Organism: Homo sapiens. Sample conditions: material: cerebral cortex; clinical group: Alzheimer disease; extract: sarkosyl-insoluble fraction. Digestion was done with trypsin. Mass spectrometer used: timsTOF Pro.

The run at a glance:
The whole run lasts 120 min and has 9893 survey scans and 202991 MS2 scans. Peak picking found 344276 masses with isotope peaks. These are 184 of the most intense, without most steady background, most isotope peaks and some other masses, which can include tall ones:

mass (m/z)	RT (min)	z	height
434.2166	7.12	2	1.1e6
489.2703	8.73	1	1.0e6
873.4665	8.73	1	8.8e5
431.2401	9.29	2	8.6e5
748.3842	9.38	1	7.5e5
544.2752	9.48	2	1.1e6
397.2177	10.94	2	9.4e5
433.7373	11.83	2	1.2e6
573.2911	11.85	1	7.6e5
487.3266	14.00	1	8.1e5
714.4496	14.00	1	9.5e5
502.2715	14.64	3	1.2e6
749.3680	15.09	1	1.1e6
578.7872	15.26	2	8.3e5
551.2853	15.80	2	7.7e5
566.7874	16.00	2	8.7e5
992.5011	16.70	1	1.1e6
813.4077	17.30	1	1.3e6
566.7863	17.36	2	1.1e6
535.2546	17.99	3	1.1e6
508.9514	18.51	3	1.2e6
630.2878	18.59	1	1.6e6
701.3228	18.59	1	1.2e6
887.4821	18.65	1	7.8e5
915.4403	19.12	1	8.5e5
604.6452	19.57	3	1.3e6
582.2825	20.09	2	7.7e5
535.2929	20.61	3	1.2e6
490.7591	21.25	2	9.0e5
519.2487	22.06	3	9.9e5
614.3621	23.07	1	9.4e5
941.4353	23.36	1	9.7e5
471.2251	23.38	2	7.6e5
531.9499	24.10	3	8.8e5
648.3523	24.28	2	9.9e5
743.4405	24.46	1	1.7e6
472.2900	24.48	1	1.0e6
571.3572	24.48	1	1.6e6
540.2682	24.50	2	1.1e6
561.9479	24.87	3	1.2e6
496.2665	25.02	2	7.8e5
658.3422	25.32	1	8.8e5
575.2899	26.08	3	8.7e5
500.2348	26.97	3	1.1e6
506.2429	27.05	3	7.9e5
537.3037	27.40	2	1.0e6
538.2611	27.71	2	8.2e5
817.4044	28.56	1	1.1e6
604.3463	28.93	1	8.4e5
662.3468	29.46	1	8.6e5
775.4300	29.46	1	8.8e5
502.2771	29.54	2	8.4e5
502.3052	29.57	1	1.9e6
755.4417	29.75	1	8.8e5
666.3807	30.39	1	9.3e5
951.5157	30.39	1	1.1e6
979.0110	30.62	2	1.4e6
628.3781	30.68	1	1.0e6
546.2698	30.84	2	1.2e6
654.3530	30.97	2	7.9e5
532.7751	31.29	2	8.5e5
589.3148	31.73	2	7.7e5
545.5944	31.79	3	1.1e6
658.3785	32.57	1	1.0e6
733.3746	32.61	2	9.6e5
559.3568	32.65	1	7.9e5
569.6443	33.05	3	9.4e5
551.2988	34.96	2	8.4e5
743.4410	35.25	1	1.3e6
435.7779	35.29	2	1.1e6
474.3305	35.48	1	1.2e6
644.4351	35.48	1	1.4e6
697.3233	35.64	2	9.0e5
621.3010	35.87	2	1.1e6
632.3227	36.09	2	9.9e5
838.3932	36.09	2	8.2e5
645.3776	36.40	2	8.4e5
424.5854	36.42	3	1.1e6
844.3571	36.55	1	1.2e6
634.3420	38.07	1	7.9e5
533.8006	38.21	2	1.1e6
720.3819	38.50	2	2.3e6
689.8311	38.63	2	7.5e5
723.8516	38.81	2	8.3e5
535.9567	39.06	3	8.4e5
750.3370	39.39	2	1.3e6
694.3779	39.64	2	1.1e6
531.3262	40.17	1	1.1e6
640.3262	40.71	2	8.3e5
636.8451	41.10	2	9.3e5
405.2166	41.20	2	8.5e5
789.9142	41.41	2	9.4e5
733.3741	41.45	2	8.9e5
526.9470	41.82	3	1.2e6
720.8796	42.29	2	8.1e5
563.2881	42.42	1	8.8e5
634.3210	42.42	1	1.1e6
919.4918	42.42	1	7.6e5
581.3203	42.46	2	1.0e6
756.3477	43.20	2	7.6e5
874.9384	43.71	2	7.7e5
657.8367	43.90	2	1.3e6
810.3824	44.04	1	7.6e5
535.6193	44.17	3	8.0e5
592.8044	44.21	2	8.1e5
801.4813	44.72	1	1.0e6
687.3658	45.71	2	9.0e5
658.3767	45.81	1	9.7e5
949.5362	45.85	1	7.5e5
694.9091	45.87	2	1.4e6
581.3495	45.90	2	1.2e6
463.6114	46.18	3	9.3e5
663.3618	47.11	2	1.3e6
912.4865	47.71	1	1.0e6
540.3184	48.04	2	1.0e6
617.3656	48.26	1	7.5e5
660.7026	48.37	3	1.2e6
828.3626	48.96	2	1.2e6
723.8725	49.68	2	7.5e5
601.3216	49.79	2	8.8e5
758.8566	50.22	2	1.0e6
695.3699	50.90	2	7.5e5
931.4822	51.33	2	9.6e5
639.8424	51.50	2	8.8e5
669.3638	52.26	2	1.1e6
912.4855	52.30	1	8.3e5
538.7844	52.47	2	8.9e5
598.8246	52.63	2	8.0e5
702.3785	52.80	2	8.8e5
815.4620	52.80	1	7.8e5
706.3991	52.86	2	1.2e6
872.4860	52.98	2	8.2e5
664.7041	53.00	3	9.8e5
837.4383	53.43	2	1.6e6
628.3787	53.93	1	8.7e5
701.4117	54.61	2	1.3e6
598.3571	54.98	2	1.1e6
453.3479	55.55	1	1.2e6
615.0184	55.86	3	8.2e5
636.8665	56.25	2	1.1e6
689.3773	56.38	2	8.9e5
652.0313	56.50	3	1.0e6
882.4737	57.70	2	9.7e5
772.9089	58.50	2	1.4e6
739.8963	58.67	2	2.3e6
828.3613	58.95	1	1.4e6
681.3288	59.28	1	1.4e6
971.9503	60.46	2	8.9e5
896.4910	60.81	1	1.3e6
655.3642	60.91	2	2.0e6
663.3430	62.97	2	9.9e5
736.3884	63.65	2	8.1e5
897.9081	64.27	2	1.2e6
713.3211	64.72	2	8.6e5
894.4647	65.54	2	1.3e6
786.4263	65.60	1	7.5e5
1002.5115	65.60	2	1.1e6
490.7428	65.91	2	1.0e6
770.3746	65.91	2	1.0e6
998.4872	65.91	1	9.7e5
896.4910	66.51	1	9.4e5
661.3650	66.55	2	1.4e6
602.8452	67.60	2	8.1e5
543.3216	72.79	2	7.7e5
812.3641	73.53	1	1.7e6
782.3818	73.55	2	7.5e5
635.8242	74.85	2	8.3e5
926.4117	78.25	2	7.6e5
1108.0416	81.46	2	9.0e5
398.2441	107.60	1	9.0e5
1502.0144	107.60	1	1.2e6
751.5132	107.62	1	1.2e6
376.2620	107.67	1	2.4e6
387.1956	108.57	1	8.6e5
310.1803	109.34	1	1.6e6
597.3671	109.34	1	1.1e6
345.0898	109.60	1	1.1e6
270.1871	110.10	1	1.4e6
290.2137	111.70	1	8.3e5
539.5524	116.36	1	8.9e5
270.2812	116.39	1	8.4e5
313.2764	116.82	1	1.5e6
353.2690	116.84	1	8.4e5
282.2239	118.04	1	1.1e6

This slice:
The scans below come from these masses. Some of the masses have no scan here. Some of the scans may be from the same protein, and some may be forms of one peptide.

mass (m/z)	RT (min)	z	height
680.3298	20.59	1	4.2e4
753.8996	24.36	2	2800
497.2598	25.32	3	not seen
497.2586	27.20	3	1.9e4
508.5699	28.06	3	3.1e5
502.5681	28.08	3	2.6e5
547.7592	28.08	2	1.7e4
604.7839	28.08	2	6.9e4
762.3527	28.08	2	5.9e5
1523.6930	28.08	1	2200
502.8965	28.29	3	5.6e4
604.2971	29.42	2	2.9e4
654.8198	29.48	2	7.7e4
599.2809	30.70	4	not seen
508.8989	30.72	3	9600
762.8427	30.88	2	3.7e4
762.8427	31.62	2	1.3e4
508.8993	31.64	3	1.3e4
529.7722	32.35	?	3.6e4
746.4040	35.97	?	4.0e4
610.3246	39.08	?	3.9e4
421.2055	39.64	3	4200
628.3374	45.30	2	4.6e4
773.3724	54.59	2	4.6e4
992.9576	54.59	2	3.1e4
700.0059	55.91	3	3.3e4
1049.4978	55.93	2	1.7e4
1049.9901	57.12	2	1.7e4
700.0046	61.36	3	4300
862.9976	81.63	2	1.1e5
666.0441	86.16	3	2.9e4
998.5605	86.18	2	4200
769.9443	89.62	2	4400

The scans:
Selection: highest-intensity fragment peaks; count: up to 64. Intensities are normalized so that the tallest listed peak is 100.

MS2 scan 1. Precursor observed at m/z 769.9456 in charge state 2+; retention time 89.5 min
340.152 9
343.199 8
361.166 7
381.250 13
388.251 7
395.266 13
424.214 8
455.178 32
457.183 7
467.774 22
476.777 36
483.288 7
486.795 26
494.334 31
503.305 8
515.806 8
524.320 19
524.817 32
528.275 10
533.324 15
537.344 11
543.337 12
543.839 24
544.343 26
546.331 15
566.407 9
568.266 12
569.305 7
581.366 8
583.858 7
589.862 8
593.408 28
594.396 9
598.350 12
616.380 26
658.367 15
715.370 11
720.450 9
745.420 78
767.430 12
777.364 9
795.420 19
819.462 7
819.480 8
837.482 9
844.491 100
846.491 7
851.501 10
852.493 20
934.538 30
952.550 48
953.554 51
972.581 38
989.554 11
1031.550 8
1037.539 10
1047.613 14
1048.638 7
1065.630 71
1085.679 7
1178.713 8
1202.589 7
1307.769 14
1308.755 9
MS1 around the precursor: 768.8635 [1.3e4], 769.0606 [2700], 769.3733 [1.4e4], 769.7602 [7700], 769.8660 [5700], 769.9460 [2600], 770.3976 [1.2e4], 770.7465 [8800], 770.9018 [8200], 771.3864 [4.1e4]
Peak assignments: [(361.17, "y3 +EVN"), (395.27, "b4"), (494.33, "b5 +V"), (593.41, "b6 +V"), (851.50, "b9 +GSN"), (952.55, "b10 +T"), (1065.63, "b11 +I"), (1178.71, "b12 +I"), (1307.77, "b13 +E"), (934.54, "b10-H2O"), (1047.61, "b11-H2O"), (343.20, "int(VVGS)"), (381.25, "int(PLAV)"), (537.34, "int(PLAVVG)"), (953.55, "b10 13C")]
Peptide matches:
* LPLAVVGSNTIIEVN - very strong

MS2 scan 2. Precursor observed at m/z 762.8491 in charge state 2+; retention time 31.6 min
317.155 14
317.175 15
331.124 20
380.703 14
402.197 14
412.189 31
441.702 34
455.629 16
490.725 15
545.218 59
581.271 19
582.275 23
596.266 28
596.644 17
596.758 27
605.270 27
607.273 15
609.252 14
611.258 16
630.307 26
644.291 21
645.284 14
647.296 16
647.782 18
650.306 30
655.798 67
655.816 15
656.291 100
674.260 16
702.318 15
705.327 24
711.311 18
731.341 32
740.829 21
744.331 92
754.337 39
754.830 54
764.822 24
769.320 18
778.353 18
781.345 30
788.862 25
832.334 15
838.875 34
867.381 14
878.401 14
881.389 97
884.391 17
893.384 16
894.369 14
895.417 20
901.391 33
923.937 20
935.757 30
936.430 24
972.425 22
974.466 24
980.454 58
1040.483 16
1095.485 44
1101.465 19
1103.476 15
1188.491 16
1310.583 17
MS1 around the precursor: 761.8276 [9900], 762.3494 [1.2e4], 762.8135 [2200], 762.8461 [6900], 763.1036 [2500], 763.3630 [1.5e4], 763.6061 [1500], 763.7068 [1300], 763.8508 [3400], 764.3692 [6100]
Peak assignments: [(581.27, "y4"), (744.33, "y5 +Y"), (881.39, "y6 +H"), (980.45, "y7 +V"), (490.73, "y7^2+"), (1095.49, "y8 +N(deam)"), (605.27, "y9^2+ +N"), (1310.58, "y10 +T"), (655.80, "y10^2+"), (705.33, "y11^2+ +V"), (545.22, "b5"), (644.29, "b6 +V"), (781.35, "b7 +H"), (596.27, "y9-H2O^2+"), (596.76, "y9-NH3^2+"), (412.19, "b4-H2O"), (754.34, "precursor-NH3^2+"), (331.12, "int(TNN(deam))")]
Peptide matches:
* DVTNN(deam)VHYENYR - very strong

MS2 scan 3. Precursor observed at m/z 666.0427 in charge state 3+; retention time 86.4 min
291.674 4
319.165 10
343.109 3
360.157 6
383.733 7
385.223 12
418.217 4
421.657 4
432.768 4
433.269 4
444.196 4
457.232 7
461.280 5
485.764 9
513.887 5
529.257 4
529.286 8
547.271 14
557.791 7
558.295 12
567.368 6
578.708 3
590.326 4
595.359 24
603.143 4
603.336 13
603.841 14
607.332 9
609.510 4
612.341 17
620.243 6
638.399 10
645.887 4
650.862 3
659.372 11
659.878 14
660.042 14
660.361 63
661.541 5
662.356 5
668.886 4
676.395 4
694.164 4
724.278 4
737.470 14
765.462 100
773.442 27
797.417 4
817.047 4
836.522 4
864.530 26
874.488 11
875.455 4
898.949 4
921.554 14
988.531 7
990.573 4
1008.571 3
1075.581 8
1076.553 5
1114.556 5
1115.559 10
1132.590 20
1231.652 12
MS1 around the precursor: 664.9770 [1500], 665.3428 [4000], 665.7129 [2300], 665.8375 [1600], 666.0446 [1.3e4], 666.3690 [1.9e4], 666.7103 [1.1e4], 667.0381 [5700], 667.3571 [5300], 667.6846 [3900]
Peak assignments: [(319.17, "y3 +N(deam)GK"), (547.27, "y5 +EV"), (660.36, "y6 +I"), (773.44, "y7 +I"), (874.49, "y8 +T"), (988.53, "y9 +N"), (1132.59, "y11 +GS"), (1231.65, "y12 +V"), (385.22, "b3 +DRL"), (595.36, "b5 +PL"), (765.46, "b7 +AV"), (864.53, "b8 +V"), (432.77, "b8^2+"), (921.55, "b9 +G"), (461.28, "b9^2+"), (612.34, "b12^2+ +SNT"), (668.89, "b13^2+ +I"), (529.26, "y5-H2O"), (485.76, "y9-H2O^2+"), (529.29, "y10-H2O^2+"), (1115.56, "y11-NH3"), (557.79, "y11-H2O^2+"), (607.33, "y12-H2O^2+"), (990.57, "b10-H2O"), (603.34, "b12-H2O^2+"), (659.88, "b13-H2O^2+"), (737.47, "a7"), (660.04, "precursor-H2O^3+"), (457.23, "int(IEVN(deam))"), (603.84, "b12-H2O^2+ 13C")]
Peptide matches:
* DRLPLAVVGSNTIIEVN(deam)GK - strong

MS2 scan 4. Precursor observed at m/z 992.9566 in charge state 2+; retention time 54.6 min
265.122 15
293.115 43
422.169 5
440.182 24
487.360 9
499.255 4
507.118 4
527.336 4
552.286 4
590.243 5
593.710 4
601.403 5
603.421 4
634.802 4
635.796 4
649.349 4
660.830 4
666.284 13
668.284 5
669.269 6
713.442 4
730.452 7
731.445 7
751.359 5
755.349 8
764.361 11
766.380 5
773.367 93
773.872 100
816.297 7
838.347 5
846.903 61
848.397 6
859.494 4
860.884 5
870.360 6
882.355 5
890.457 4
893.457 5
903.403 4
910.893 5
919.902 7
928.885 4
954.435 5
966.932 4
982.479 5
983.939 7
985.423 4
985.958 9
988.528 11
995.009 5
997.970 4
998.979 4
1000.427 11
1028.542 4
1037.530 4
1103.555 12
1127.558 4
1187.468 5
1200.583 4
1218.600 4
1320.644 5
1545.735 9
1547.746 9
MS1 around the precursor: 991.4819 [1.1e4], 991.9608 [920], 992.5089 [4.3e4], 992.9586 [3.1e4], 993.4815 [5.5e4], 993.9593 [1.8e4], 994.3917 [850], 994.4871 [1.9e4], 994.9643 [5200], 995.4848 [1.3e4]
Peak assignments: [(487.36, "y4"), (601.40, "y5 +N"), (730.45, "y6 +E"), (859.49, "y7 +E"), (988.53, "y8 +E"), (1103.56, "y9 +D"), (552.29, "y9^2+"), (1218.60, "y10 +D"), (1545.74, "y13 +PET"), (773.37, "y13^2+"), (846.90, "y14^2+ +F"), (293.12, "b2 +YE"), (440.18, "b3 +F"), (666.28, "b5 +PE"), (882.36, "b7 +TD"), (870.36, "b14^2+"), (919.90, "b15^2+ +V"), (1200.58, "y10-H2O"), (764.36, "y13-H2O^2+"), (422.17, "b3-H2O"), (910.89, "b15-H2O^2+"), (265.12, "a2"), (983.94, "precursor-H2O^2+"), (773.87, "y13^2+ 13C")]
Peptide matches:
* YEFPETDDEEENKLVK - very strong

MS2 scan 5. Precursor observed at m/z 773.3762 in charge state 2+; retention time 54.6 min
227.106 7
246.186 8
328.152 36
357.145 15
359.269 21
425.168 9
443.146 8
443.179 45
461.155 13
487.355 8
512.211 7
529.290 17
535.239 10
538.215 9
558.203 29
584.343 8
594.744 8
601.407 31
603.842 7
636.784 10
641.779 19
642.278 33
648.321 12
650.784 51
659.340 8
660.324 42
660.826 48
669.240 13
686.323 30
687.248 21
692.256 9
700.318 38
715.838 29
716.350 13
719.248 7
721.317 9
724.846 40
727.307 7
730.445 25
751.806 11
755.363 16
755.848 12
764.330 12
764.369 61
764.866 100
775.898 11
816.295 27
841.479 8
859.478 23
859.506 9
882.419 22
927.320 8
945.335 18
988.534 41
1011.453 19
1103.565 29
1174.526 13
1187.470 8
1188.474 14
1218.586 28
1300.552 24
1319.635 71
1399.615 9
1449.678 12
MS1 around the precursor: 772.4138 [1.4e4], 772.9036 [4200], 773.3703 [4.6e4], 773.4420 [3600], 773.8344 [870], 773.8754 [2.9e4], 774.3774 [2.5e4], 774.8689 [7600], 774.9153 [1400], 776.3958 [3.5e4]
Compared with scan 4, the neutral mass is about 439.16 Da lighter. The two peak together, so the shorter may have broken off the longer in the ion source. Recurring here: scan 4's y4, y5, y6, y7, y8, y9 and y10. Moved by the same mass, divided by the ion's charge: that scan's b14^2+ to 650.78 (b11^2+ here), b15^2+ to 700.32 (b12^2+ here).
Peak assignments: [(246.19, "y2 +VK"), (359.27, "y3 +L"), (487.36, "y4 +K"), (601.41, "y5 +N"), (730.45, "y6 +E"), (859.48, "y7 +E"), (988.53, "y8 +E"), (1103.57, "y9 +D"), (1218.59, "y10 +D"), (1319.64, "y11 +T"), (660.32, "y11^2+"), (724.85, "y12^2+ +E"), (227.11, "b2 +PE"), (328.15, "b3 +T"), (443.18, "b4 +D"), (558.20, "b5 +D"), (687.25, "b6 +E"), (816.30, "b7 +E"), (945.34, "b8 +E"), (1187.47, "b10 +NK"), (1300.55, "b11 +L"), (650.78, "b11^2+"), (1399.62, "b12 +V"), (700.32, "b12^2+"), (841.48, "y7-H2O"), (715.84, "y12-H2O^2+"), (425.17, "b4-H2O"), (669.24, "b6-H2O"), (927.32, "b8-H2O"), (641.78, "b11-H2O^2+"), (642.28, "b11-NH3^2+"), (764.37, "precursor-H2O^2+"), (764.87, "precursor-NH3^2+"), (461.16, "int(ETDD)"), (660.83, "y11^2+ 13C")]
Peptide matches:
* PETDDEEENKLVK - very strong

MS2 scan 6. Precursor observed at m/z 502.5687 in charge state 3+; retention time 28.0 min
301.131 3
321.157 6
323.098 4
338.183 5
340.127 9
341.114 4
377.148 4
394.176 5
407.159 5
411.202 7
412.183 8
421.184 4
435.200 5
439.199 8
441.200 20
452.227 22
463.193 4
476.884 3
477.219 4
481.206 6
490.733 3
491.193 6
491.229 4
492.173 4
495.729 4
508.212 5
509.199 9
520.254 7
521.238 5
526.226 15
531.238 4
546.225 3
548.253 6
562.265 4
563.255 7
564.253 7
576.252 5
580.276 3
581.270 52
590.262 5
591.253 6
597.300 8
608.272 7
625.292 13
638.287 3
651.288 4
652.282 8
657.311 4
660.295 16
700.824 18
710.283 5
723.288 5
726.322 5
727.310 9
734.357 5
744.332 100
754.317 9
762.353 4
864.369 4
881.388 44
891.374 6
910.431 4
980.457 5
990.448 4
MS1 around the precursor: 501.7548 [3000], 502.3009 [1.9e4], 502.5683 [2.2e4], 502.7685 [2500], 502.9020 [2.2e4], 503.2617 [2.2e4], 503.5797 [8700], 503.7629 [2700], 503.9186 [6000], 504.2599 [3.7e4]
Relative to scan 2, the neutral mass is about 19.00 Da lighter. Shared peaks include scan 2's y4, y5, y6, y7 and y7^2+. Shifted by that mass: scan 2's b5 to 526.23, b6 to 625.29, b7 to 762.35.
Peak assignments: [(338.18, "y2 +YR"), (452.23, "y3 +N"), (581.27, "y4 +E"), (744.33, "y5 +Y"), (881.39, "y6 +H"), (441.20, "y6^2+"), (980.46, "y7 +V"), (490.73, "y7^2+"), (412.18, "b4"), (526.23, "b5 +N"), (625.29, "b6 +V"), (762.35, "b7 +H"), (321.16, "y2-NH3"), (435.20, "y3-NH3"), (563.26, "y4-H2O"), (726.32, "y5-H2O"), (727.31, "y5-NH3"), (864.37, "y6-NH3"), (394.18, "b4-H2O"), (508.21, "b5-H2O"), (509.20, "b5-NH3"), (608.27, "b6-NH3"), (597.30, "a6"), (734.36, "a7"), (301.13, "int(HY)"), (407.16, "int(YEN)"), (411.20, "int(VT(-h2o)NN)")]
Peptide matches:
* DVT(-h2o)NNVHYENYR - weak
* D(-h2o)VTNNVHYENYR - very weak
Too few site-determining ions to place the modification firmly.

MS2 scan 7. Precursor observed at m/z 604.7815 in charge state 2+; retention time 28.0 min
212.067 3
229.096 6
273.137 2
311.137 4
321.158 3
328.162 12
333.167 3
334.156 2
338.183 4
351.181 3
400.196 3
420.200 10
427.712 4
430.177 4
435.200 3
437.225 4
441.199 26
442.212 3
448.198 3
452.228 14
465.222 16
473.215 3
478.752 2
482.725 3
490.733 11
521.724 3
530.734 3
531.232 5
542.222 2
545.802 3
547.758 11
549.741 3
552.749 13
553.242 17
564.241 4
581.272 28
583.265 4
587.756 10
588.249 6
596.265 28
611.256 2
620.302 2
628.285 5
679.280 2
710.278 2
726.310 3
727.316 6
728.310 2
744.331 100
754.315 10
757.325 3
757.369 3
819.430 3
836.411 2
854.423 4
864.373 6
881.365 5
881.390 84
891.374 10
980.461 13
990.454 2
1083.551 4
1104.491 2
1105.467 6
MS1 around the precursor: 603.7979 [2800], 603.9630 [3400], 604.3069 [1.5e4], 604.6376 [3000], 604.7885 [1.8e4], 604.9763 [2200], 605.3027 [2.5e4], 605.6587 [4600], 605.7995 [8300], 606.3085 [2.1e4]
Compared with scan 2, this peptide measures about 316.14 Da lighter. Shared peaks include scan 2's y4, y5, y6, y7 and y7^2+. Moved by the same mass: that scan's b6 to 328.16 (b3 here), b7 to 465.22 (b4 here).
Peak assignments: [(338.18, "y2 +YR"), (452.23, "y3 +N"), (581.27, "y4 +E"), (744.33, "y5 +Y"), (881.39, "y6 +H"), (441.20, "y6^2+"), (980.46, "y7 +V"), (490.73, "y7^2+"), (547.76, "y8^2+ +N"), (229.10, "b2 +NN"), (328.16, "b3 +V"), (465.22, "b4 +H"), (628.29, "b5 +Y"), (757.33, "b6 +E"), (321.16, "y2-NH3"), (435.20, "y3-NH3"), (564.24, "y4-NH3"), (864.37, "y6-NH3"), (212.07, "b2-NH3"), (311.14, "b3-NH3"), (448.20, "b4-NH3"), (611.26, "b5-NH3"), (437.23, "a4"), (596.27, "precursor-NH3^2+"), (351.18, "int(NVH)"), (400.20, "int(VHY)")]
Peptide matches:
* NNVHYENYR - very strong

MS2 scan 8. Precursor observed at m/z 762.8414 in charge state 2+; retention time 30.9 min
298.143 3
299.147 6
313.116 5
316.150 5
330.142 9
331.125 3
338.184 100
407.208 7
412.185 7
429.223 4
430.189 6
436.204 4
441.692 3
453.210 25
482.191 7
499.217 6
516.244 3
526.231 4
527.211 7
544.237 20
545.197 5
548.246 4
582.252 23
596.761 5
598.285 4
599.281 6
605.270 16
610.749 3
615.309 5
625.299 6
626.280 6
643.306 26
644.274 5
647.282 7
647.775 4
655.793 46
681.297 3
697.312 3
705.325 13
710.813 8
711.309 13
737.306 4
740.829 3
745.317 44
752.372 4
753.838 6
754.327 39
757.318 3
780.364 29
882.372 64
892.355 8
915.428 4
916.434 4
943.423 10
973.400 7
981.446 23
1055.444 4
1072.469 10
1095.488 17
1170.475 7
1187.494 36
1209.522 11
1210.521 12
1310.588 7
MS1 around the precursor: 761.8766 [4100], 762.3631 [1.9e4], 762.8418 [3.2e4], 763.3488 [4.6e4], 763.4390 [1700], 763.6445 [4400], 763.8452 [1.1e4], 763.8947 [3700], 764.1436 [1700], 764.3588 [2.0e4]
The same precursor as scan 2. A modification may sit on another residue here, which would move the fragments between the two sites. The peaks in common include that scan's y8, y9^2+, y10, y10^2+ and y11^2+.
Peak assignments: [(338.18, "y2 +YR"), (453.21, "y3 +N(deam)"), (582.25, "y4 +E"), (745.32, "y5 +Y"), (882.37, "y6 +H"), (441.69, "y6^2+"), (981.45, "y7 +V"), (1095.49, "y8 +N"), (548.25, "y8^2+"), (1209.52, "y9 +N"), (605.27, "y9^2+"), (1310.59, "y10 +T"), (655.79, "y10^2+"), (705.33, "y11^2+ +V"), (316.15, "b3 +DVT"), (430.19, "b4 +N"), (544.24, "b5 +N"), (643.31, "b6 +V"), (780.36, "b7 +H"), (943.42, "b8 +Y"), (1072.47, "b9 +E"), (1187.49, "b10 +N(deam)"), (596.76, "y9-NH3^2+"), (647.28, "y10-NH3^2+"), (298.14, "b3-H2O"), (412.19, "b4-H2O"), (526.23, "b5-H2O"), (527.21, "b5-NH3"), (625.30, "b6-H2O"), (626.28, "b6-NH3"), (1055.44, "b9-NH3"), (1170.48, "b10-NH3"), (516.24, "a5"), (615.31, "a6"), (752.37, "a7"), (915.43, "a8"), (753.84, "precursor-H2O^2+"), (754.33, "precursor-NH3^2+"), (330.14, "int(TNN)"), (545.20, "int(HYEN(deam))"), (916.43, "a8 13C"), (1210.52, "y9 13C")]
Peptide matches:
* DVTNNVHYEN(deam)YR - very strong

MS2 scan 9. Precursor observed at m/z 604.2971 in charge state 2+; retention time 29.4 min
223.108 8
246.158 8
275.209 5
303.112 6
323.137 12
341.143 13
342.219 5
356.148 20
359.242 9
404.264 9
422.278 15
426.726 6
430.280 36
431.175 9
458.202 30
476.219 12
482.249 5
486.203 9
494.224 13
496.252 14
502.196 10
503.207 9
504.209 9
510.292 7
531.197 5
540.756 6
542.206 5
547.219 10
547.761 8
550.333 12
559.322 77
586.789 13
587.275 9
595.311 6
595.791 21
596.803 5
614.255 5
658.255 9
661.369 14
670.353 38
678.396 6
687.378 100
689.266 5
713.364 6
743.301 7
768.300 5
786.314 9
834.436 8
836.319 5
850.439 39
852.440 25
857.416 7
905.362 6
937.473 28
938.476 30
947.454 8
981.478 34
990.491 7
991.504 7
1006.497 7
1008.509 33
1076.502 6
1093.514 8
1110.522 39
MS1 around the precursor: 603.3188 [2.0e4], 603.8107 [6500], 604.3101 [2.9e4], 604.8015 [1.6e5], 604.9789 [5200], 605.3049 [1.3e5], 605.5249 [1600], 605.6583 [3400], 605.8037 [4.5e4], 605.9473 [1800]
Peak assignments: [(275.21, "y2 +KK"), (422.28, "y3 +F"), (550.33, "y4 +Q"), (678.40, "y5 +Q"), (852.44, "y6 +C(pam)"), (426.73, "y6^2+"), (981.48, "y7 +E"), (1110.52, "y8 +E"), (356.15, "b3 +PEE"), (658.26, "b5 +C(pam)Q"), (786.31, "b6 +Q"), (404.26, "y3-H2O"), (661.37, "y5-NH3"), (482.25, "y7-H2O^2+"), (1093.51, "y8-NH3"), (768.30, "b6-H2O"), (595.79, "precursor-NH3^2+"), (431.18, "int(C(pam)QQ)")]
Peptide matches:
* PEEC(pam)QQFKK - very strong

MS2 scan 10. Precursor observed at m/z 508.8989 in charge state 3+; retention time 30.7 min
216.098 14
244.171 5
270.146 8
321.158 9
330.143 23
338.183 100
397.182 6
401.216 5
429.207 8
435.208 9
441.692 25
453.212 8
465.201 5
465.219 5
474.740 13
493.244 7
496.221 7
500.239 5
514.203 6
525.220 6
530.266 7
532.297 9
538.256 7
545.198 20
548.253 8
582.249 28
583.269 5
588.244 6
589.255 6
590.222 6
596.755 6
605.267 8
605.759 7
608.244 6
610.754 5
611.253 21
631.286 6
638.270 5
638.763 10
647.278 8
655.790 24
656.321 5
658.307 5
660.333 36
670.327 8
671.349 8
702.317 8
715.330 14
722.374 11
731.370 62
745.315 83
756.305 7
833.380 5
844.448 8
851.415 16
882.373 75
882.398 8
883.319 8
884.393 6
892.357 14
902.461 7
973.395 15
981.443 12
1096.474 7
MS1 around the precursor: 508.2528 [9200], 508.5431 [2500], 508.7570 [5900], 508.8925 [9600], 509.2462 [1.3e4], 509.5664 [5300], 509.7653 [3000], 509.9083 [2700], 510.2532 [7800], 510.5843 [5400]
The same neutral mass as scan 8, at another charge and at about the same time. Recurring here: scan 8's y4, y5, y6, y6^2+, y7, y8^2+, y9^2+ and y10^2+.
Peak assignments: [(338.18, "y2 +YR"), (453.21, "y3 +N(deam)"), (582.25, "y4 +E"), (745.32, "y5 +Y"), (882.37, "y6 +H"), (441.69, "y6^2+"), (981.44, "y7 +V"), (548.25, "y8^2+ +N"), (605.27, "y9^2+ +N"), (655.79, "y10^2+ +T"), (321.16, "y2-NH3"), (596.76, "y9-NH3^2+"), (647.28, "y10-NH3^2+"), (216.10, "int(TN)"), (330.14, "int(TNN)"), (429.21, "int(VTNN)"), (465.22, "int(NNVH)"), (545.20, "int(HYEN(deam))")]
Peptide matches:
* DVTNNVHYEN(deam)YR - very strong

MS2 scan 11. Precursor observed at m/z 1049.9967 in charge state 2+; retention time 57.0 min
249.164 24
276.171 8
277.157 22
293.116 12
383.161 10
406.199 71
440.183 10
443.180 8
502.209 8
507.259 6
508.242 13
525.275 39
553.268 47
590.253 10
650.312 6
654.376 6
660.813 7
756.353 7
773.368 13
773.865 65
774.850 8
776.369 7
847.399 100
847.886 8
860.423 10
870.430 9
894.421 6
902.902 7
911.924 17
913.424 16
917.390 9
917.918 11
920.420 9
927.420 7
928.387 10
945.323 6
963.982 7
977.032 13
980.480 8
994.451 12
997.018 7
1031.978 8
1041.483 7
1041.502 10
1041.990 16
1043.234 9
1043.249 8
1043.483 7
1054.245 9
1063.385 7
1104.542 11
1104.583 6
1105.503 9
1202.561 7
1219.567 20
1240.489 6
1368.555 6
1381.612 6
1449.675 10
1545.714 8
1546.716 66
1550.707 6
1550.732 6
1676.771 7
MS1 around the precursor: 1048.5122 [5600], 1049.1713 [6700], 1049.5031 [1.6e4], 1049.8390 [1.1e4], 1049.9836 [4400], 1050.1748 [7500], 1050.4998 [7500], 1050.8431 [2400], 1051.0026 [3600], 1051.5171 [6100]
Peak assignments: [(1104.54, "y9"), (1219.57, "y10 +D"), (660.81, "y11^2+ +T"), (1449.68, "y12 +E"), (1546.72, "y13 +P"), (773.87, "y13^2+"), (847.40, "y14^2+ +F"), (911.92, "y15^2+ +E"), (277.16, "b2 +IY"), (406.20, "b3 +E"), (553.27, "b4 +F"), (650.31, "b5 +P"), (1368.56, "b11"), (927.42, "b15^2+"), (1202.56, "y10-NH3"), (1676.77, "y14-NH3"), (902.90, "y15-H2O^2+"), (249.16, "a2"), (525.28, "a4"), (1041.48, "precursor-NH3^2+"), (293.12, "int(YE)"), (440.18, "int(YEF)"), (443.18, "int(PETD)"), (1041.99, "precursor-NH3^2+ 13C")]
Peptide matches:
* IYEFPETDDEEEN(deam)KLVK - moderate

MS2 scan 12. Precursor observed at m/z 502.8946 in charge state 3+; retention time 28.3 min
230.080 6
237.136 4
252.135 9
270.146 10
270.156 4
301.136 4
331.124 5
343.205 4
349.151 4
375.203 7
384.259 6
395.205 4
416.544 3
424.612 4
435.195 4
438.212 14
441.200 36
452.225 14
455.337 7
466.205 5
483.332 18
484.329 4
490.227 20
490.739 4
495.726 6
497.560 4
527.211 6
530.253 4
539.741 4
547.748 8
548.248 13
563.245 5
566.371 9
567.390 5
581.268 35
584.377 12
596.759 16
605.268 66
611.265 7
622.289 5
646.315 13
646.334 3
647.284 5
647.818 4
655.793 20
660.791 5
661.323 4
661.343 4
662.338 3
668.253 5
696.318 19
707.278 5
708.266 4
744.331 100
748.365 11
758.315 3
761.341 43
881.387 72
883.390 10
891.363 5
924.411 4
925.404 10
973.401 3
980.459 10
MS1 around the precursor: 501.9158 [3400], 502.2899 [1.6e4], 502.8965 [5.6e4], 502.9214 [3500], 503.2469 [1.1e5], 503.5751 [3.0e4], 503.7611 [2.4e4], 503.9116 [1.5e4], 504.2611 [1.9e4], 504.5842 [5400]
Compared with scan 2, this peptide measures about 18.02 Da lighter. Recurring here: that scan's y4, y5, y6 and y7. Moved by the same mass, divided by the ion's charge: that scan's y11^2+ to 696.32.
Peak assignments: [(452.23, "y3 +NYR"), (581.27, "y4 +E"), (744.33, "y5 +Y"), (881.39, "y6 +H"), (441.20, "y6^2+"), (980.46, "y7 +V"), (490.74, "y7^2+"), (547.75, "y8^2+ +N"), (696.32, "y11^2+ +VTN(-nh3)"), (527.21, "b5"), (435.20, "y3-NH3"), (237.14, "int(VH)")]
Peptide matches:
* DVTN(-nh3)NVHYENYR - weak
* DVTNN(-nh3)VHYENYR - very weak
Too few site-determining ions to place the modification firmly.

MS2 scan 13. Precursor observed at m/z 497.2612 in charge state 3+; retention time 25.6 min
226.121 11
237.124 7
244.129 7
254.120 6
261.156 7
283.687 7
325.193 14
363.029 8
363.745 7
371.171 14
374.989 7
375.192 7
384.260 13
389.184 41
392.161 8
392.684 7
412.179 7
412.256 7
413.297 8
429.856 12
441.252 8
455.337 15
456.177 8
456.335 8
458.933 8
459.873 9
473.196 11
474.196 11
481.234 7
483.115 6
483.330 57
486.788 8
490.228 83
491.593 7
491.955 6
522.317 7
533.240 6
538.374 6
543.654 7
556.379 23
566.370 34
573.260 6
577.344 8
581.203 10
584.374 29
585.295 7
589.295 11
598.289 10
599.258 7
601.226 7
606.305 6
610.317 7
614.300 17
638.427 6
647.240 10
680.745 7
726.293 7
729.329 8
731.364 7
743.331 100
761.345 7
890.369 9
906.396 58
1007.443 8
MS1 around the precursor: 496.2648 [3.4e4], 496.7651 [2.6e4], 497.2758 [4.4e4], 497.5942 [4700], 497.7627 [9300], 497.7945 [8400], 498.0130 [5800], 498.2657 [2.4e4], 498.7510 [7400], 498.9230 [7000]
Peak assignments: [(261.16, "y2 +NK"), (375.19, "y3 +N"), (490.23, "y4 +D"), (589.30, "y5 +V"), (743.33, "y7 +N(-nh3)G"), (906.40, "y8 +Y"), (1007.44, "y9 +T"), (384.26, "b4"), (483.33, "b5 +V"), (584.37, "b6 +T"), (244.13, "y2-NH3"), (473.20, "y4-NH3"), (566.37, "b6-H2O"), (283.69, "b6-H2O^2+"), (606.31, "b12-H2O^2+"), (455.34, "a5"), (556.38, "a6")]
Peptide matches:
* KLAAVTYN(-nh3)GVDNNK - moderate

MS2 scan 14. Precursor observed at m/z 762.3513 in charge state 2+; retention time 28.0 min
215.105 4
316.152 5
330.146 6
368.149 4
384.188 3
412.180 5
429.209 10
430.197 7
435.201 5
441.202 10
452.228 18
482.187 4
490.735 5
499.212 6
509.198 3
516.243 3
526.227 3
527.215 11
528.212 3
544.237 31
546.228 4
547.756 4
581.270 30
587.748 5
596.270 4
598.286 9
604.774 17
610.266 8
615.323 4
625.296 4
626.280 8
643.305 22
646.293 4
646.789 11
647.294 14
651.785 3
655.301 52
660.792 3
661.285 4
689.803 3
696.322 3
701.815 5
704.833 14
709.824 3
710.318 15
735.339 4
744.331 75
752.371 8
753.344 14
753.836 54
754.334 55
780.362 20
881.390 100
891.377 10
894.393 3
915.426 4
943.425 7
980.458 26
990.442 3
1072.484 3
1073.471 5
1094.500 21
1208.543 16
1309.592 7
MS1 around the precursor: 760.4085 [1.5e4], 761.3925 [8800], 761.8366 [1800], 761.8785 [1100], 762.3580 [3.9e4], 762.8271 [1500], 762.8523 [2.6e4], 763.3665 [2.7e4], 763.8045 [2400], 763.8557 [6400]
Relative to scan 8, this peptide measures about 0.98 Da lighter. Shared peaks include scan 8's b3, b4, b5, b6, b7, b8 and b9. Moved by the same mass, divided by the ion's charge: scan 8's y3 to 452.23, y4 to 581.27, y5 to 744.33, y6 to 881.39, y6^2+ to 441.20.
Peak assignments: [(452.23, "y3 +NYR"), (581.27, "y4 +E"), (744.33, "y5 +Y"), (881.39, "y6 +H"), (441.20, "y6^2+"), (980.46, "y7 +V"), (490.74, "y7^2+"), (1094.50, "y8 +N"), (547.76, "y8^2+"), (1208.54, "y9 +N"), (604.77, "y9^2+"), (1309.59, "y10 +T"), (655.30, "y10^2+"), (704.83, "y11^2+ +V"), (215.11, "b2 +DV"), (316.15, "b3 +T"), (430.20, "b4 +N"), (544.24, "b5 +N"), (643.31, "b6 +V"), (780.36, "b7 +H"), (943.43, "b8 +Y"), (1072.48, "b9 +E"), (435.20, "y3-NH3"), (596.27, "y9-NH3^2+"), (646.29, "y10-H2O^2+"), (646.79, "y10-NH3^2+"), (696.32, "y11-NH3^2+"), (412.18, "b4-H2O"), (526.23, "b5-H2O"), (527.22, "b5-NH3"), (625.30, "b6-H2O"), (626.28, "b6-NH3"), (516.24, "a5"), (752.37, "a7"), (753.34, "precursor-H2O^2+"), (753.84, "precursor-NH3^2+"), (429.21, "int(VTNN)"), (647.29, "y10-NH3^2+ 13C"), (754.33, "precursor-NH3^2+ 13C")]
Peptide matches:
* DVTNNVHYENYR - very strong

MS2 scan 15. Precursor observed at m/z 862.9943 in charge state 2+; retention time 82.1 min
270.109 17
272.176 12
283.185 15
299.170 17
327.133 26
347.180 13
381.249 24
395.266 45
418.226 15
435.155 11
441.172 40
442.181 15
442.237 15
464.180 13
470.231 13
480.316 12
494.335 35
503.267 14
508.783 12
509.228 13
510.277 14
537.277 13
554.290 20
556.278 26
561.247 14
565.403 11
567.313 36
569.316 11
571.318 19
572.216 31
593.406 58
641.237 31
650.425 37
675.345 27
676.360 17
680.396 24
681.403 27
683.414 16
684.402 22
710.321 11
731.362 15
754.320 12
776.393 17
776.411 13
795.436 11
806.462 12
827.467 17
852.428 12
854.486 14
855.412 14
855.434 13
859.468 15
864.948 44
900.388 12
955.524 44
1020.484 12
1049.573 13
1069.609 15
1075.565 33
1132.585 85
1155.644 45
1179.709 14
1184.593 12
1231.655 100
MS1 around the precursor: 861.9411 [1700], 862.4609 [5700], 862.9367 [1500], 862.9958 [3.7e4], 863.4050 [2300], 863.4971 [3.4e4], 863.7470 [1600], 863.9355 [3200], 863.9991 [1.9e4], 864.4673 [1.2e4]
Peak assignments: [(418.23, "y4"), (1075.57, "y10"), (1132.59, "y11 +G"), (1231.66, "y12 +V"), (395.27, "b4"), (494.34, "b5 +V"), (593.41, "b6 +V"), (650.43, "b7 +G"), (854.49, "precursor-NH3^2+"), (381.25, "int(PLAV)"), (480.32, "int(PLAVV)")]
Peptide matches:
* LPLAVVGSNTIIEVN(deam)GK - very weak

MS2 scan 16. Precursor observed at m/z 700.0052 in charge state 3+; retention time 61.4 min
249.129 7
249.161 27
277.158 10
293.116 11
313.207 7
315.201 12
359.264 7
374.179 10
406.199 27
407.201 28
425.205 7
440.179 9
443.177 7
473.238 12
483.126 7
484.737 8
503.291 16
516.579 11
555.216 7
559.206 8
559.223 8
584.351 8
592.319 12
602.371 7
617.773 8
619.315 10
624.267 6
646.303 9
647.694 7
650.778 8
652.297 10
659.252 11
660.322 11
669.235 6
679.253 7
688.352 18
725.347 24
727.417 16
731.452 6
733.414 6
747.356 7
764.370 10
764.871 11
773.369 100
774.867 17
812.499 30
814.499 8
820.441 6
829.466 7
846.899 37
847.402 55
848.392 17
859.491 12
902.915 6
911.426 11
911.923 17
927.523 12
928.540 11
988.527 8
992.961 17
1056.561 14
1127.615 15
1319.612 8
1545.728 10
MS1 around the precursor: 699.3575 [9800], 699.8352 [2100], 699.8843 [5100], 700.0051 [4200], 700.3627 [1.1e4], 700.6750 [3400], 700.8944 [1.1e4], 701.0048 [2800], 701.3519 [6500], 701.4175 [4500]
Compared with scan 4, this peptide measures about 113.10 Da heavier. Recurring here: that scan's y7, y8, y13, y13^2+ and y14^2+. Moved by the same mass: that scan's b2 to 406.20 (b3 here).
Peak assignments: [(359.26, "y3 +LVK"), (859.49, "y7"), (988.53, "y8 +E"), (1319.61, "y11 +TDD"), (660.32, "y11^2+"), (1545.73, "y13 +PE"), (773.37, "y13^2+"), (846.90, "y14^2+ +F"), (911.43, "y15^2+ +E"), (992.96, "y16^2+ +Y"), (277.16, "b2 +IY"), (406.20, "b3 +E"), (764.37, "y13-H2O^2+"), (902.92, "y15-NH3^2+"), (249.16, "a2"), (443.18, "int(PETD)"), (764.87, "y13-H2O^2+ 13C"), (847.40, "y14^2+ 13C"), (911.92, "y15^2+ 13C")]
Peptide matches:
* IYEFPETDDEEENKLVK - very strong

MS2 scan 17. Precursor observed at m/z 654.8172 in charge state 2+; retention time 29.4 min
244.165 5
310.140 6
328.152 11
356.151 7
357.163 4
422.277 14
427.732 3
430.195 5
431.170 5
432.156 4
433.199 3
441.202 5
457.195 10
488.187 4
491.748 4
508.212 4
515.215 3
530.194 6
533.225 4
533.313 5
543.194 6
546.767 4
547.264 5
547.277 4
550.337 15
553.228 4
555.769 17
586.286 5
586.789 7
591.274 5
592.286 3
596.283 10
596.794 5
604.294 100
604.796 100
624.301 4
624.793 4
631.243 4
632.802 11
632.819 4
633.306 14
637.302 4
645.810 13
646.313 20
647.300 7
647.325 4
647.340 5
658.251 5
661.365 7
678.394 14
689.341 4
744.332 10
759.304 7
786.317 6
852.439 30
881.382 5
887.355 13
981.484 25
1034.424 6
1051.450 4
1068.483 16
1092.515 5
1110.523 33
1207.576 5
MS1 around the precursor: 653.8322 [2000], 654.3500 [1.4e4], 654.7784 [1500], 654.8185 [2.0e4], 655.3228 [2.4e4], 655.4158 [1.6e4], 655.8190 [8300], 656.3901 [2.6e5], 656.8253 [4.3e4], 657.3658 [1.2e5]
Against scan 9, this peptide measures about 101.04 Da heavier. Shared peaks include scan 9's y3, y4, y5, y6, y7 and y8. Shifted by that mass: scan 9's b3 to 457.20 (b4 here), b5 to 759.30 (b6 here), b6 to 887.36 (b7 here).
Peak assignments: [(422.28, "y3 +FKK"), (550.34, "y4 +Q"), (678.39, "y5 +Q"), (852.44, "y6 +C(pam)"), (981.48, "y7 +E"), (1110.52, "y8 +E"), (555.77, "y8^2+"), (1207.58, "y9 +P"), (604.29, "y9^2+"), (328.15, "b3 +TPE"), (457.20, "b4 +E"), (631.24, "b5 +C(pam)"), (759.30, "b6 +Q"), (887.36, "b7 +Q"), (1034.42, "b8 +F"), (533.31, "y4-NH3"), (661.37, "y5-NH3"), (1092.52, "y8-H2O"), (546.77, "y8-H2O^2+"), (310.14, "b3-H2O"), (645.81, "precursor-H2O^2+"), (646.31, "precursor-NH3^2+"), (431.17, "int(C(pam)QQ)"), (432.16, "int(EC(pam)Q)"), (530.19, "int(PEEC(pam))"), (658.25, "int(PEEC(pam)Q)"), (547.26, "y8-H2O^2+ 13C"), (604.80, "y9^2+ 13C")]
Peptide matches:
* TPEEC(pam)QQFKK - very strong

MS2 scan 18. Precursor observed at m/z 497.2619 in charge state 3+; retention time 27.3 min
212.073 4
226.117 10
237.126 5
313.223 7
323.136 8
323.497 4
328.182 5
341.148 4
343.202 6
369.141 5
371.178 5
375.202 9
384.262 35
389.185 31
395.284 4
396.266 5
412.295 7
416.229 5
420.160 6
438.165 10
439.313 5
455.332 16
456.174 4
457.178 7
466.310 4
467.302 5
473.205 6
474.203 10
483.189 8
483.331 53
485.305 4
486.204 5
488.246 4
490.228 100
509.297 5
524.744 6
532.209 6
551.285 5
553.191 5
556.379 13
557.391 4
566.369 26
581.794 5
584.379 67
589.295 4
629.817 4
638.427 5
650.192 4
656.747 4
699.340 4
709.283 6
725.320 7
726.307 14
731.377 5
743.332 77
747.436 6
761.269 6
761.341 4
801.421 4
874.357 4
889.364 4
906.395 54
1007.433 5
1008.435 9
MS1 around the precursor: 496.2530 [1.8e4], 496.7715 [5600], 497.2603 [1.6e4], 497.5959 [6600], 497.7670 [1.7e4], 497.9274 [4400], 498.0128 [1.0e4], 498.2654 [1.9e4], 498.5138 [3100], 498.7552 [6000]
Peak assignments: [(375.20, "y3 +NNK"), (490.23, "y4 +D"), (589.30, "y5 +V"), (743.33, "y7 +N(-nh3)G"), (906.40, "y8 +Y"), (1007.43, "y9 +T"), (313.22, "b3 +KLA"), (384.26, "b4 +A"), (483.33, "b5 +V"), (584.38, "b6 +T"), (747.44, "b7 +Y"), (473.21, "y4-NH3"), (725.32, "y7-H2O"), (726.31, "y7-NH3"), (889.36, "y8-NH3"), (466.31, "b5-NH3"), (566.37, "b6-H2O"), (455.33, "a5"), (556.38, "a6"), (369.14, "int(N(-nh3)GVD)")]
Peptide matches:
* KLAAVTYN(-nh3)GVDNNK - moderate

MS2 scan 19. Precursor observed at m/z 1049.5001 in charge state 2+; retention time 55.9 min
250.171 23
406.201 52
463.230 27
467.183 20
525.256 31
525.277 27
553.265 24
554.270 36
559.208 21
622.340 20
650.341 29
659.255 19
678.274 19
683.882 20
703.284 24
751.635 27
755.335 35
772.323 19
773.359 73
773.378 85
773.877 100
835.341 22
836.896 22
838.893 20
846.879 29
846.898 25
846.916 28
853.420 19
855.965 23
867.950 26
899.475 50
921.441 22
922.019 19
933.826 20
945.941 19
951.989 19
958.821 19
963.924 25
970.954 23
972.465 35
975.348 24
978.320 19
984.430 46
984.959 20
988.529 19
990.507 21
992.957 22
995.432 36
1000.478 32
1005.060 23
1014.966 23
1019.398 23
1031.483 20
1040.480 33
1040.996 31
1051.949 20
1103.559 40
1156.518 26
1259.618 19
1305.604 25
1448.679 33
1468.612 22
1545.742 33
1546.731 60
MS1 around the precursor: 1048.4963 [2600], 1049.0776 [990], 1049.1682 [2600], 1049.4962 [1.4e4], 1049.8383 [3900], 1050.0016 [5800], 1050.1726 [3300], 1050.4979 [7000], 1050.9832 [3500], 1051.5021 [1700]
Same neutral mass as scan 16, in a different charge state, but 5 min earlier. Recurring here: scan 16's b3, y8, y13, y13^2+, y14^2+ and y16^2+.
Peak assignments: [(988.53, "y8"), (1103.56, "y9 +D"), (1448.68, "y12 +ETD"), (1545.74, "y13 +P"), (773.36, "y13^2+"), (846.90, "y14^2+ +F"), (992.96, "y16^2+ +YE"), (406.20, "b3 +IYE"), (553.27, "b4 +F"), (995.43, "b8"), (984.43, "y16-NH3^2+"), (1040.48, "precursor-H2O^2+"), (1041.00, "precursor-NH3^2+")]
Peptide matches:
* IYEFPETDDEEENKLVK - strong

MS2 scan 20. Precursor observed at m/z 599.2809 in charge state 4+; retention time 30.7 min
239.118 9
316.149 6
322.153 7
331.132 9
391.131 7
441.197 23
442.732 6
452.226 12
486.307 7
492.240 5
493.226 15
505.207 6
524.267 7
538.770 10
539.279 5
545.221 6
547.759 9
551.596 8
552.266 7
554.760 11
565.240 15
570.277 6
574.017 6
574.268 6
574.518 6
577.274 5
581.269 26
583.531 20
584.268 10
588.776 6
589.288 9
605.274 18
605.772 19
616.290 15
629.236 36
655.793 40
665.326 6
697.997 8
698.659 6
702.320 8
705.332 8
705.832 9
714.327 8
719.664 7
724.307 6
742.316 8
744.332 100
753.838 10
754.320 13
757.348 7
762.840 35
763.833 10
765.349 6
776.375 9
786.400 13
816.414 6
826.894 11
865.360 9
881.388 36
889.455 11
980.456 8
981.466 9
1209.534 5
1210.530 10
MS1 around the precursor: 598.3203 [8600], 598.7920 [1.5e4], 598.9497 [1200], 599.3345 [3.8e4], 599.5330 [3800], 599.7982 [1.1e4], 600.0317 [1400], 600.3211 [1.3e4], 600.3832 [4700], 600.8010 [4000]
Compared with scan 2, the neutral mass is about 869.41 Da heavier. Shared peaks include scan 2's y4, y5, y6, y7, y9^2+, y10^2+ and y11^2+.
Peak assignments: [(452.23, "y3 +NYR"), (581.27, "y4 +E"), (744.33, "y5 +Y"), (881.39, "y6 +H"), (441.20, "y6^2+"), (980.46, "y7 +V"), (547.76, "y8^2+ +N"), (1209.53, "y9 +N(deam)"), (605.27, "y9^2+"), (655.79, "y10^2+ +T"), (705.33, "y11^2+ +V"), (762.84, "y12^2+ +D"), (826.89, "y13^2+ +K"), (551.60, "y13^3+"), (589.29, "y14^3+ +L"), (574.02, "y18^4+"), (239.12, "b2 +TH"), (629.24, "b5 +M(ox)QD"), (742.32, "b6 +L"), (493.23, "b8^2+ +KD"), (757.35, "b13^2+"), (753.84, "y12-H2O^2+"), (754.32, "y12-NH3^2+"), (322.15, "b3-CH4SO"), (565.24, "b5-CH4SO"), (724.31, "b6-H2O"), (584.27, "b10-H2O^2+"), (714.33, "a6"), (316.15, "int(DVT)"), (391.13, "int(M(ox)QD)"), (574.27, "y18^4+ 13C"), (574.52, "y18^4+ 13C2"), (605.77, "y9^2+ 13C"), (705.83, "y11^2+ 13C"), (981.47, "y7 13C")]
Peptide matches:
* THM(ox)QDLKDVTN(deam)NVHYENYR - strong
* THM(ox)QDLKDVTNN(deam)VHYENYR - very weak
Too few site-determining ions to place the modification firmly.

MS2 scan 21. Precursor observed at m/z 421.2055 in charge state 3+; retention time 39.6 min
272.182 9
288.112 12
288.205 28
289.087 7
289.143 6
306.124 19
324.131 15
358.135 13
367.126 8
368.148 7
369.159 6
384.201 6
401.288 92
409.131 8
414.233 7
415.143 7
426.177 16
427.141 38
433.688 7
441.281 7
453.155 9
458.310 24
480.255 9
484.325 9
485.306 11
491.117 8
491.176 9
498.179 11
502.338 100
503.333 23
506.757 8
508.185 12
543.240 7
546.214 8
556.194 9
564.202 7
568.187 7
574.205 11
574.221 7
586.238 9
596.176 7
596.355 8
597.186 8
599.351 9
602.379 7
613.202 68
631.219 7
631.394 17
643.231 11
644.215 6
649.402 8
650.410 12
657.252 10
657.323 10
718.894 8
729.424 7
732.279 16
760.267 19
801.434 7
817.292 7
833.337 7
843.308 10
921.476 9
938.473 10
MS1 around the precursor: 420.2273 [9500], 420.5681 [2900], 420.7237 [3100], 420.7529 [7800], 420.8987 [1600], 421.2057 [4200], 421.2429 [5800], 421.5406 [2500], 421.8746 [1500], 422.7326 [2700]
Peak assignments: [(288.21, "y2 +LR"), (401.29, "y3 +I"), (502.34, "y4 +T"), (649.40, "y5 +F"), (938.47, "y7 +C(pam)D"), (324.13, "b3 +GEH"), (498.18, "b4 +C(pam)"), (613.20, "b5 +D"), (760.27, "b6 +F"), (484.33, "y4-H2O"), (485.31, "y4-NH3"), (631.39, "y5-H2O"), (306.12, "b3-H2O"), (843.31, "b7-H2O"), (732.28, "a6"), (427.14, "int(HC(pam)D)"), (574.21, "int(HC(pam)DF)")]
Peptide matches:
* GEHC(pam)DFTILR - very strong

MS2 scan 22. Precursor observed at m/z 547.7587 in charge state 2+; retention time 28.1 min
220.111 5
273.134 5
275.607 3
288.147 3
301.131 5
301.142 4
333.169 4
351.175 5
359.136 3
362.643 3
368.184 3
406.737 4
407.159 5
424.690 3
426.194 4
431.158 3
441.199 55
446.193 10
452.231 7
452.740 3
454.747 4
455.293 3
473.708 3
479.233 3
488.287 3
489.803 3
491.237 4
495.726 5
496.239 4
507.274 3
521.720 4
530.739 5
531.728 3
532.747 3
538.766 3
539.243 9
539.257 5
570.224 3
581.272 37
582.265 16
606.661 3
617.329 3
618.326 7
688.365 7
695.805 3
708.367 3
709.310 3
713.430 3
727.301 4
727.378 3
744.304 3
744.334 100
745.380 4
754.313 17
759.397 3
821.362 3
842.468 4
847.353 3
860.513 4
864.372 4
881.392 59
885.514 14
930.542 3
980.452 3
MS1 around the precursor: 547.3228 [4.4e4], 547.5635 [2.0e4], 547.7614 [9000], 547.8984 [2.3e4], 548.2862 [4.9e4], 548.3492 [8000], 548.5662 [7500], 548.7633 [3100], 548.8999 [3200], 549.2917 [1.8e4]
Against scan 7, this peptide measures about 114.05 Da lighter. The two peak together, so the shorter may have broken off the longer in the ion source. Shared peaks include that scan's y3, y4, y5, y6, y6^2+ and y7. Moved by the same mass: that scan's b4 to 351.18 (b3 here).
Peak assignments: [(452.23, "y3 +NYR"), (581.27, "y4 +E"), (744.33, "y5 +Y"), (881.39, "y6 +H"), (441.20, "y6^2+"), (980.45, "y7 +V"), (351.18, "b3 +NVH"), (727.30, "y5-NH3"), (864.37, "y6-NH3"), (333.17, "b3-H2O"), (496.24, "b4-H2O"), (539.24, "precursor-NH3^2+"), (273.13, "int(HY-CO)"), (301.13, "int(HY)"), (407.16, "int(YEN)"), (570.22, "int(YENY)")]
Peptide matches:
* NVHYENYR - very strong

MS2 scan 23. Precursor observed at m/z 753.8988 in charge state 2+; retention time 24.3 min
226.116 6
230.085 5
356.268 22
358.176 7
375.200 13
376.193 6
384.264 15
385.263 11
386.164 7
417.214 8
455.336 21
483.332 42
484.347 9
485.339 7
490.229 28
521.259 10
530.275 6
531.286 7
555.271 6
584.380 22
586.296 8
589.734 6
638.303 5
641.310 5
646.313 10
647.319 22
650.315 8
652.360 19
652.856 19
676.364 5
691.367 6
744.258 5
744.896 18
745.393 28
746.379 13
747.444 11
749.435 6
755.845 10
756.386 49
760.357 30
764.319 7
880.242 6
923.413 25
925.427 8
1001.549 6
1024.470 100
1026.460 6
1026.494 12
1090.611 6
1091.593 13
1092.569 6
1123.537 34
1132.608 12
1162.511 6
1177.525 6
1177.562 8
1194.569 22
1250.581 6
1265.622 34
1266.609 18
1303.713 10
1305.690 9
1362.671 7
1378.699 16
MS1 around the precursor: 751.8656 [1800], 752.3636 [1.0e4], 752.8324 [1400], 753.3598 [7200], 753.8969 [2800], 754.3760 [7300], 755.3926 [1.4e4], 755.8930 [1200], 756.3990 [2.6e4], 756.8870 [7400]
Peak assignments: [(375.20, "y3 +NNK"), (490.23, "y4 +D"), (646.31, "y6 +GV"), (760.36, "y7 +N"), (923.41, "y8 +Y"), (1024.47, "y9 +T"), (1123.54, "y10 +V"), (1194.57, "y11 +A"), (1265.62, "y12 +A"), (1378.70, "y13 +L"), (384.26, "b4"), (483.33, "b5 +V"), (584.38, "b6 +T"), (747.44, "b7 +Y"), (1132.61, "b11"), (358.18, "y3-NH3"), (1177.56, "y11-NH3"), (356.27, "a4"), (455.34, "a5"), (744.90, "precursor-H2O^2+"), (745.39, "precursor-NH3^2+")]
Peptide matches:
* KLAAVTYNGVDNNK - very strong

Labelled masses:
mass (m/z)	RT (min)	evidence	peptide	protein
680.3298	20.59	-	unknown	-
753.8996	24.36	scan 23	KLAAVTYNGVDNNK	SEPTIN7
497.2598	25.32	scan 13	KLAAVTYN(-nh3)GVDNNK (uncertain)	SEPTIN7, if the peptide is right
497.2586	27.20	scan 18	KLAAVTYN(-nh3)GVDNNK (uncertain)	SEPTIN7, if the peptide is right
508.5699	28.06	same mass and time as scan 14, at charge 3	DVTNNVHYENYR	SEPTIN7
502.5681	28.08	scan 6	DVT(-h2o)NNVHYENYR (site uncertain)	SEPTIN7
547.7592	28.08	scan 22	NVHYENYR	SEPTIN7
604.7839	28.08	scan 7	NNVHYENYR	SEPTIN7
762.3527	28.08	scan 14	DVTNNVHYENYR	SEPTIN7
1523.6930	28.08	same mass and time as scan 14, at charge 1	DVTNNVHYENYR	SEPTIN7
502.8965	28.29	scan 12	DVTN(-nh3)NVHYENYR (uncertain)	SEPTIN7, if the peptide is right
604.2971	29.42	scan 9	PEEC(pam)QQFKK	SEPTIN7
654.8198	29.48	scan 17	TPEEC(pam)QQFKK	SEPTIN7
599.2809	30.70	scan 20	THM(ox)QDLKDVTN(deam)NVHYENYR (site uncertain)	SEPTIN7
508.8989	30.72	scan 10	DVTNNVHYEN(deam)YR	SEPTIN7
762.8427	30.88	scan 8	DVTNNVHYEN(deam)YR	SEPTIN7
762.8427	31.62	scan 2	DVTNN(deam)VHYENYR	SEPTIN7
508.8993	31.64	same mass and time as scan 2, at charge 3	DVTNN(deam)VHYENYR	SEPTIN7
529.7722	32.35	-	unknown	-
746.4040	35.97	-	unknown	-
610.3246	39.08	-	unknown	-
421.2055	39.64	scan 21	GEHC(pam)DFTILR	SEPTIN7
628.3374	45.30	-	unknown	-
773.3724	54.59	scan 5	PETDDEEENKLVK	SEPTIN7
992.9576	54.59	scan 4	YEFPETDDEEENKLVK	SEPTIN7
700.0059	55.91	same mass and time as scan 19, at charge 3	IYEFPETDDEEENKLVK	SEPTIN7
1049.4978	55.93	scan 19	IYEFPETDDEEENKLVK	SEPTIN7
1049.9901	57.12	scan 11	IYEFPETDDEEEN(deam)KLVK (uncertain)	SEPTIN7, if the peptide is right
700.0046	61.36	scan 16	IYEFPETDDEEENKLVK	SEPTIN7
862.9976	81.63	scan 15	LPLAVVGSNTIIEVN(deam)GK (only a guess)	SEPTIN7, if the peptide is right
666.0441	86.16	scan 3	DRLPLAVVGSNTIIEVN(deam)GK	SEPTIN7
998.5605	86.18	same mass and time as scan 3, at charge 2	DRLPLAVVGSNTIIEVN(deam)GK	SEPTIN7
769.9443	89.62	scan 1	LPLAVVGSNTIIEVN	SEPTIN7

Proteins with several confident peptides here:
- Scans 1, 2, 3, 4, 5, 6, 7, 8, 9, 10, 14, 16, 17, 19, 20, 21, 22 and 23: 13 peptides of Septin-7 (SEPTIN7, Q16181). These scans cover residues 200-209, 222-238, 242-260, 277-286, 292-310 and 313-326 of its 437 residues. Scans 11, 12, 13, 15 and 18 may belong here too.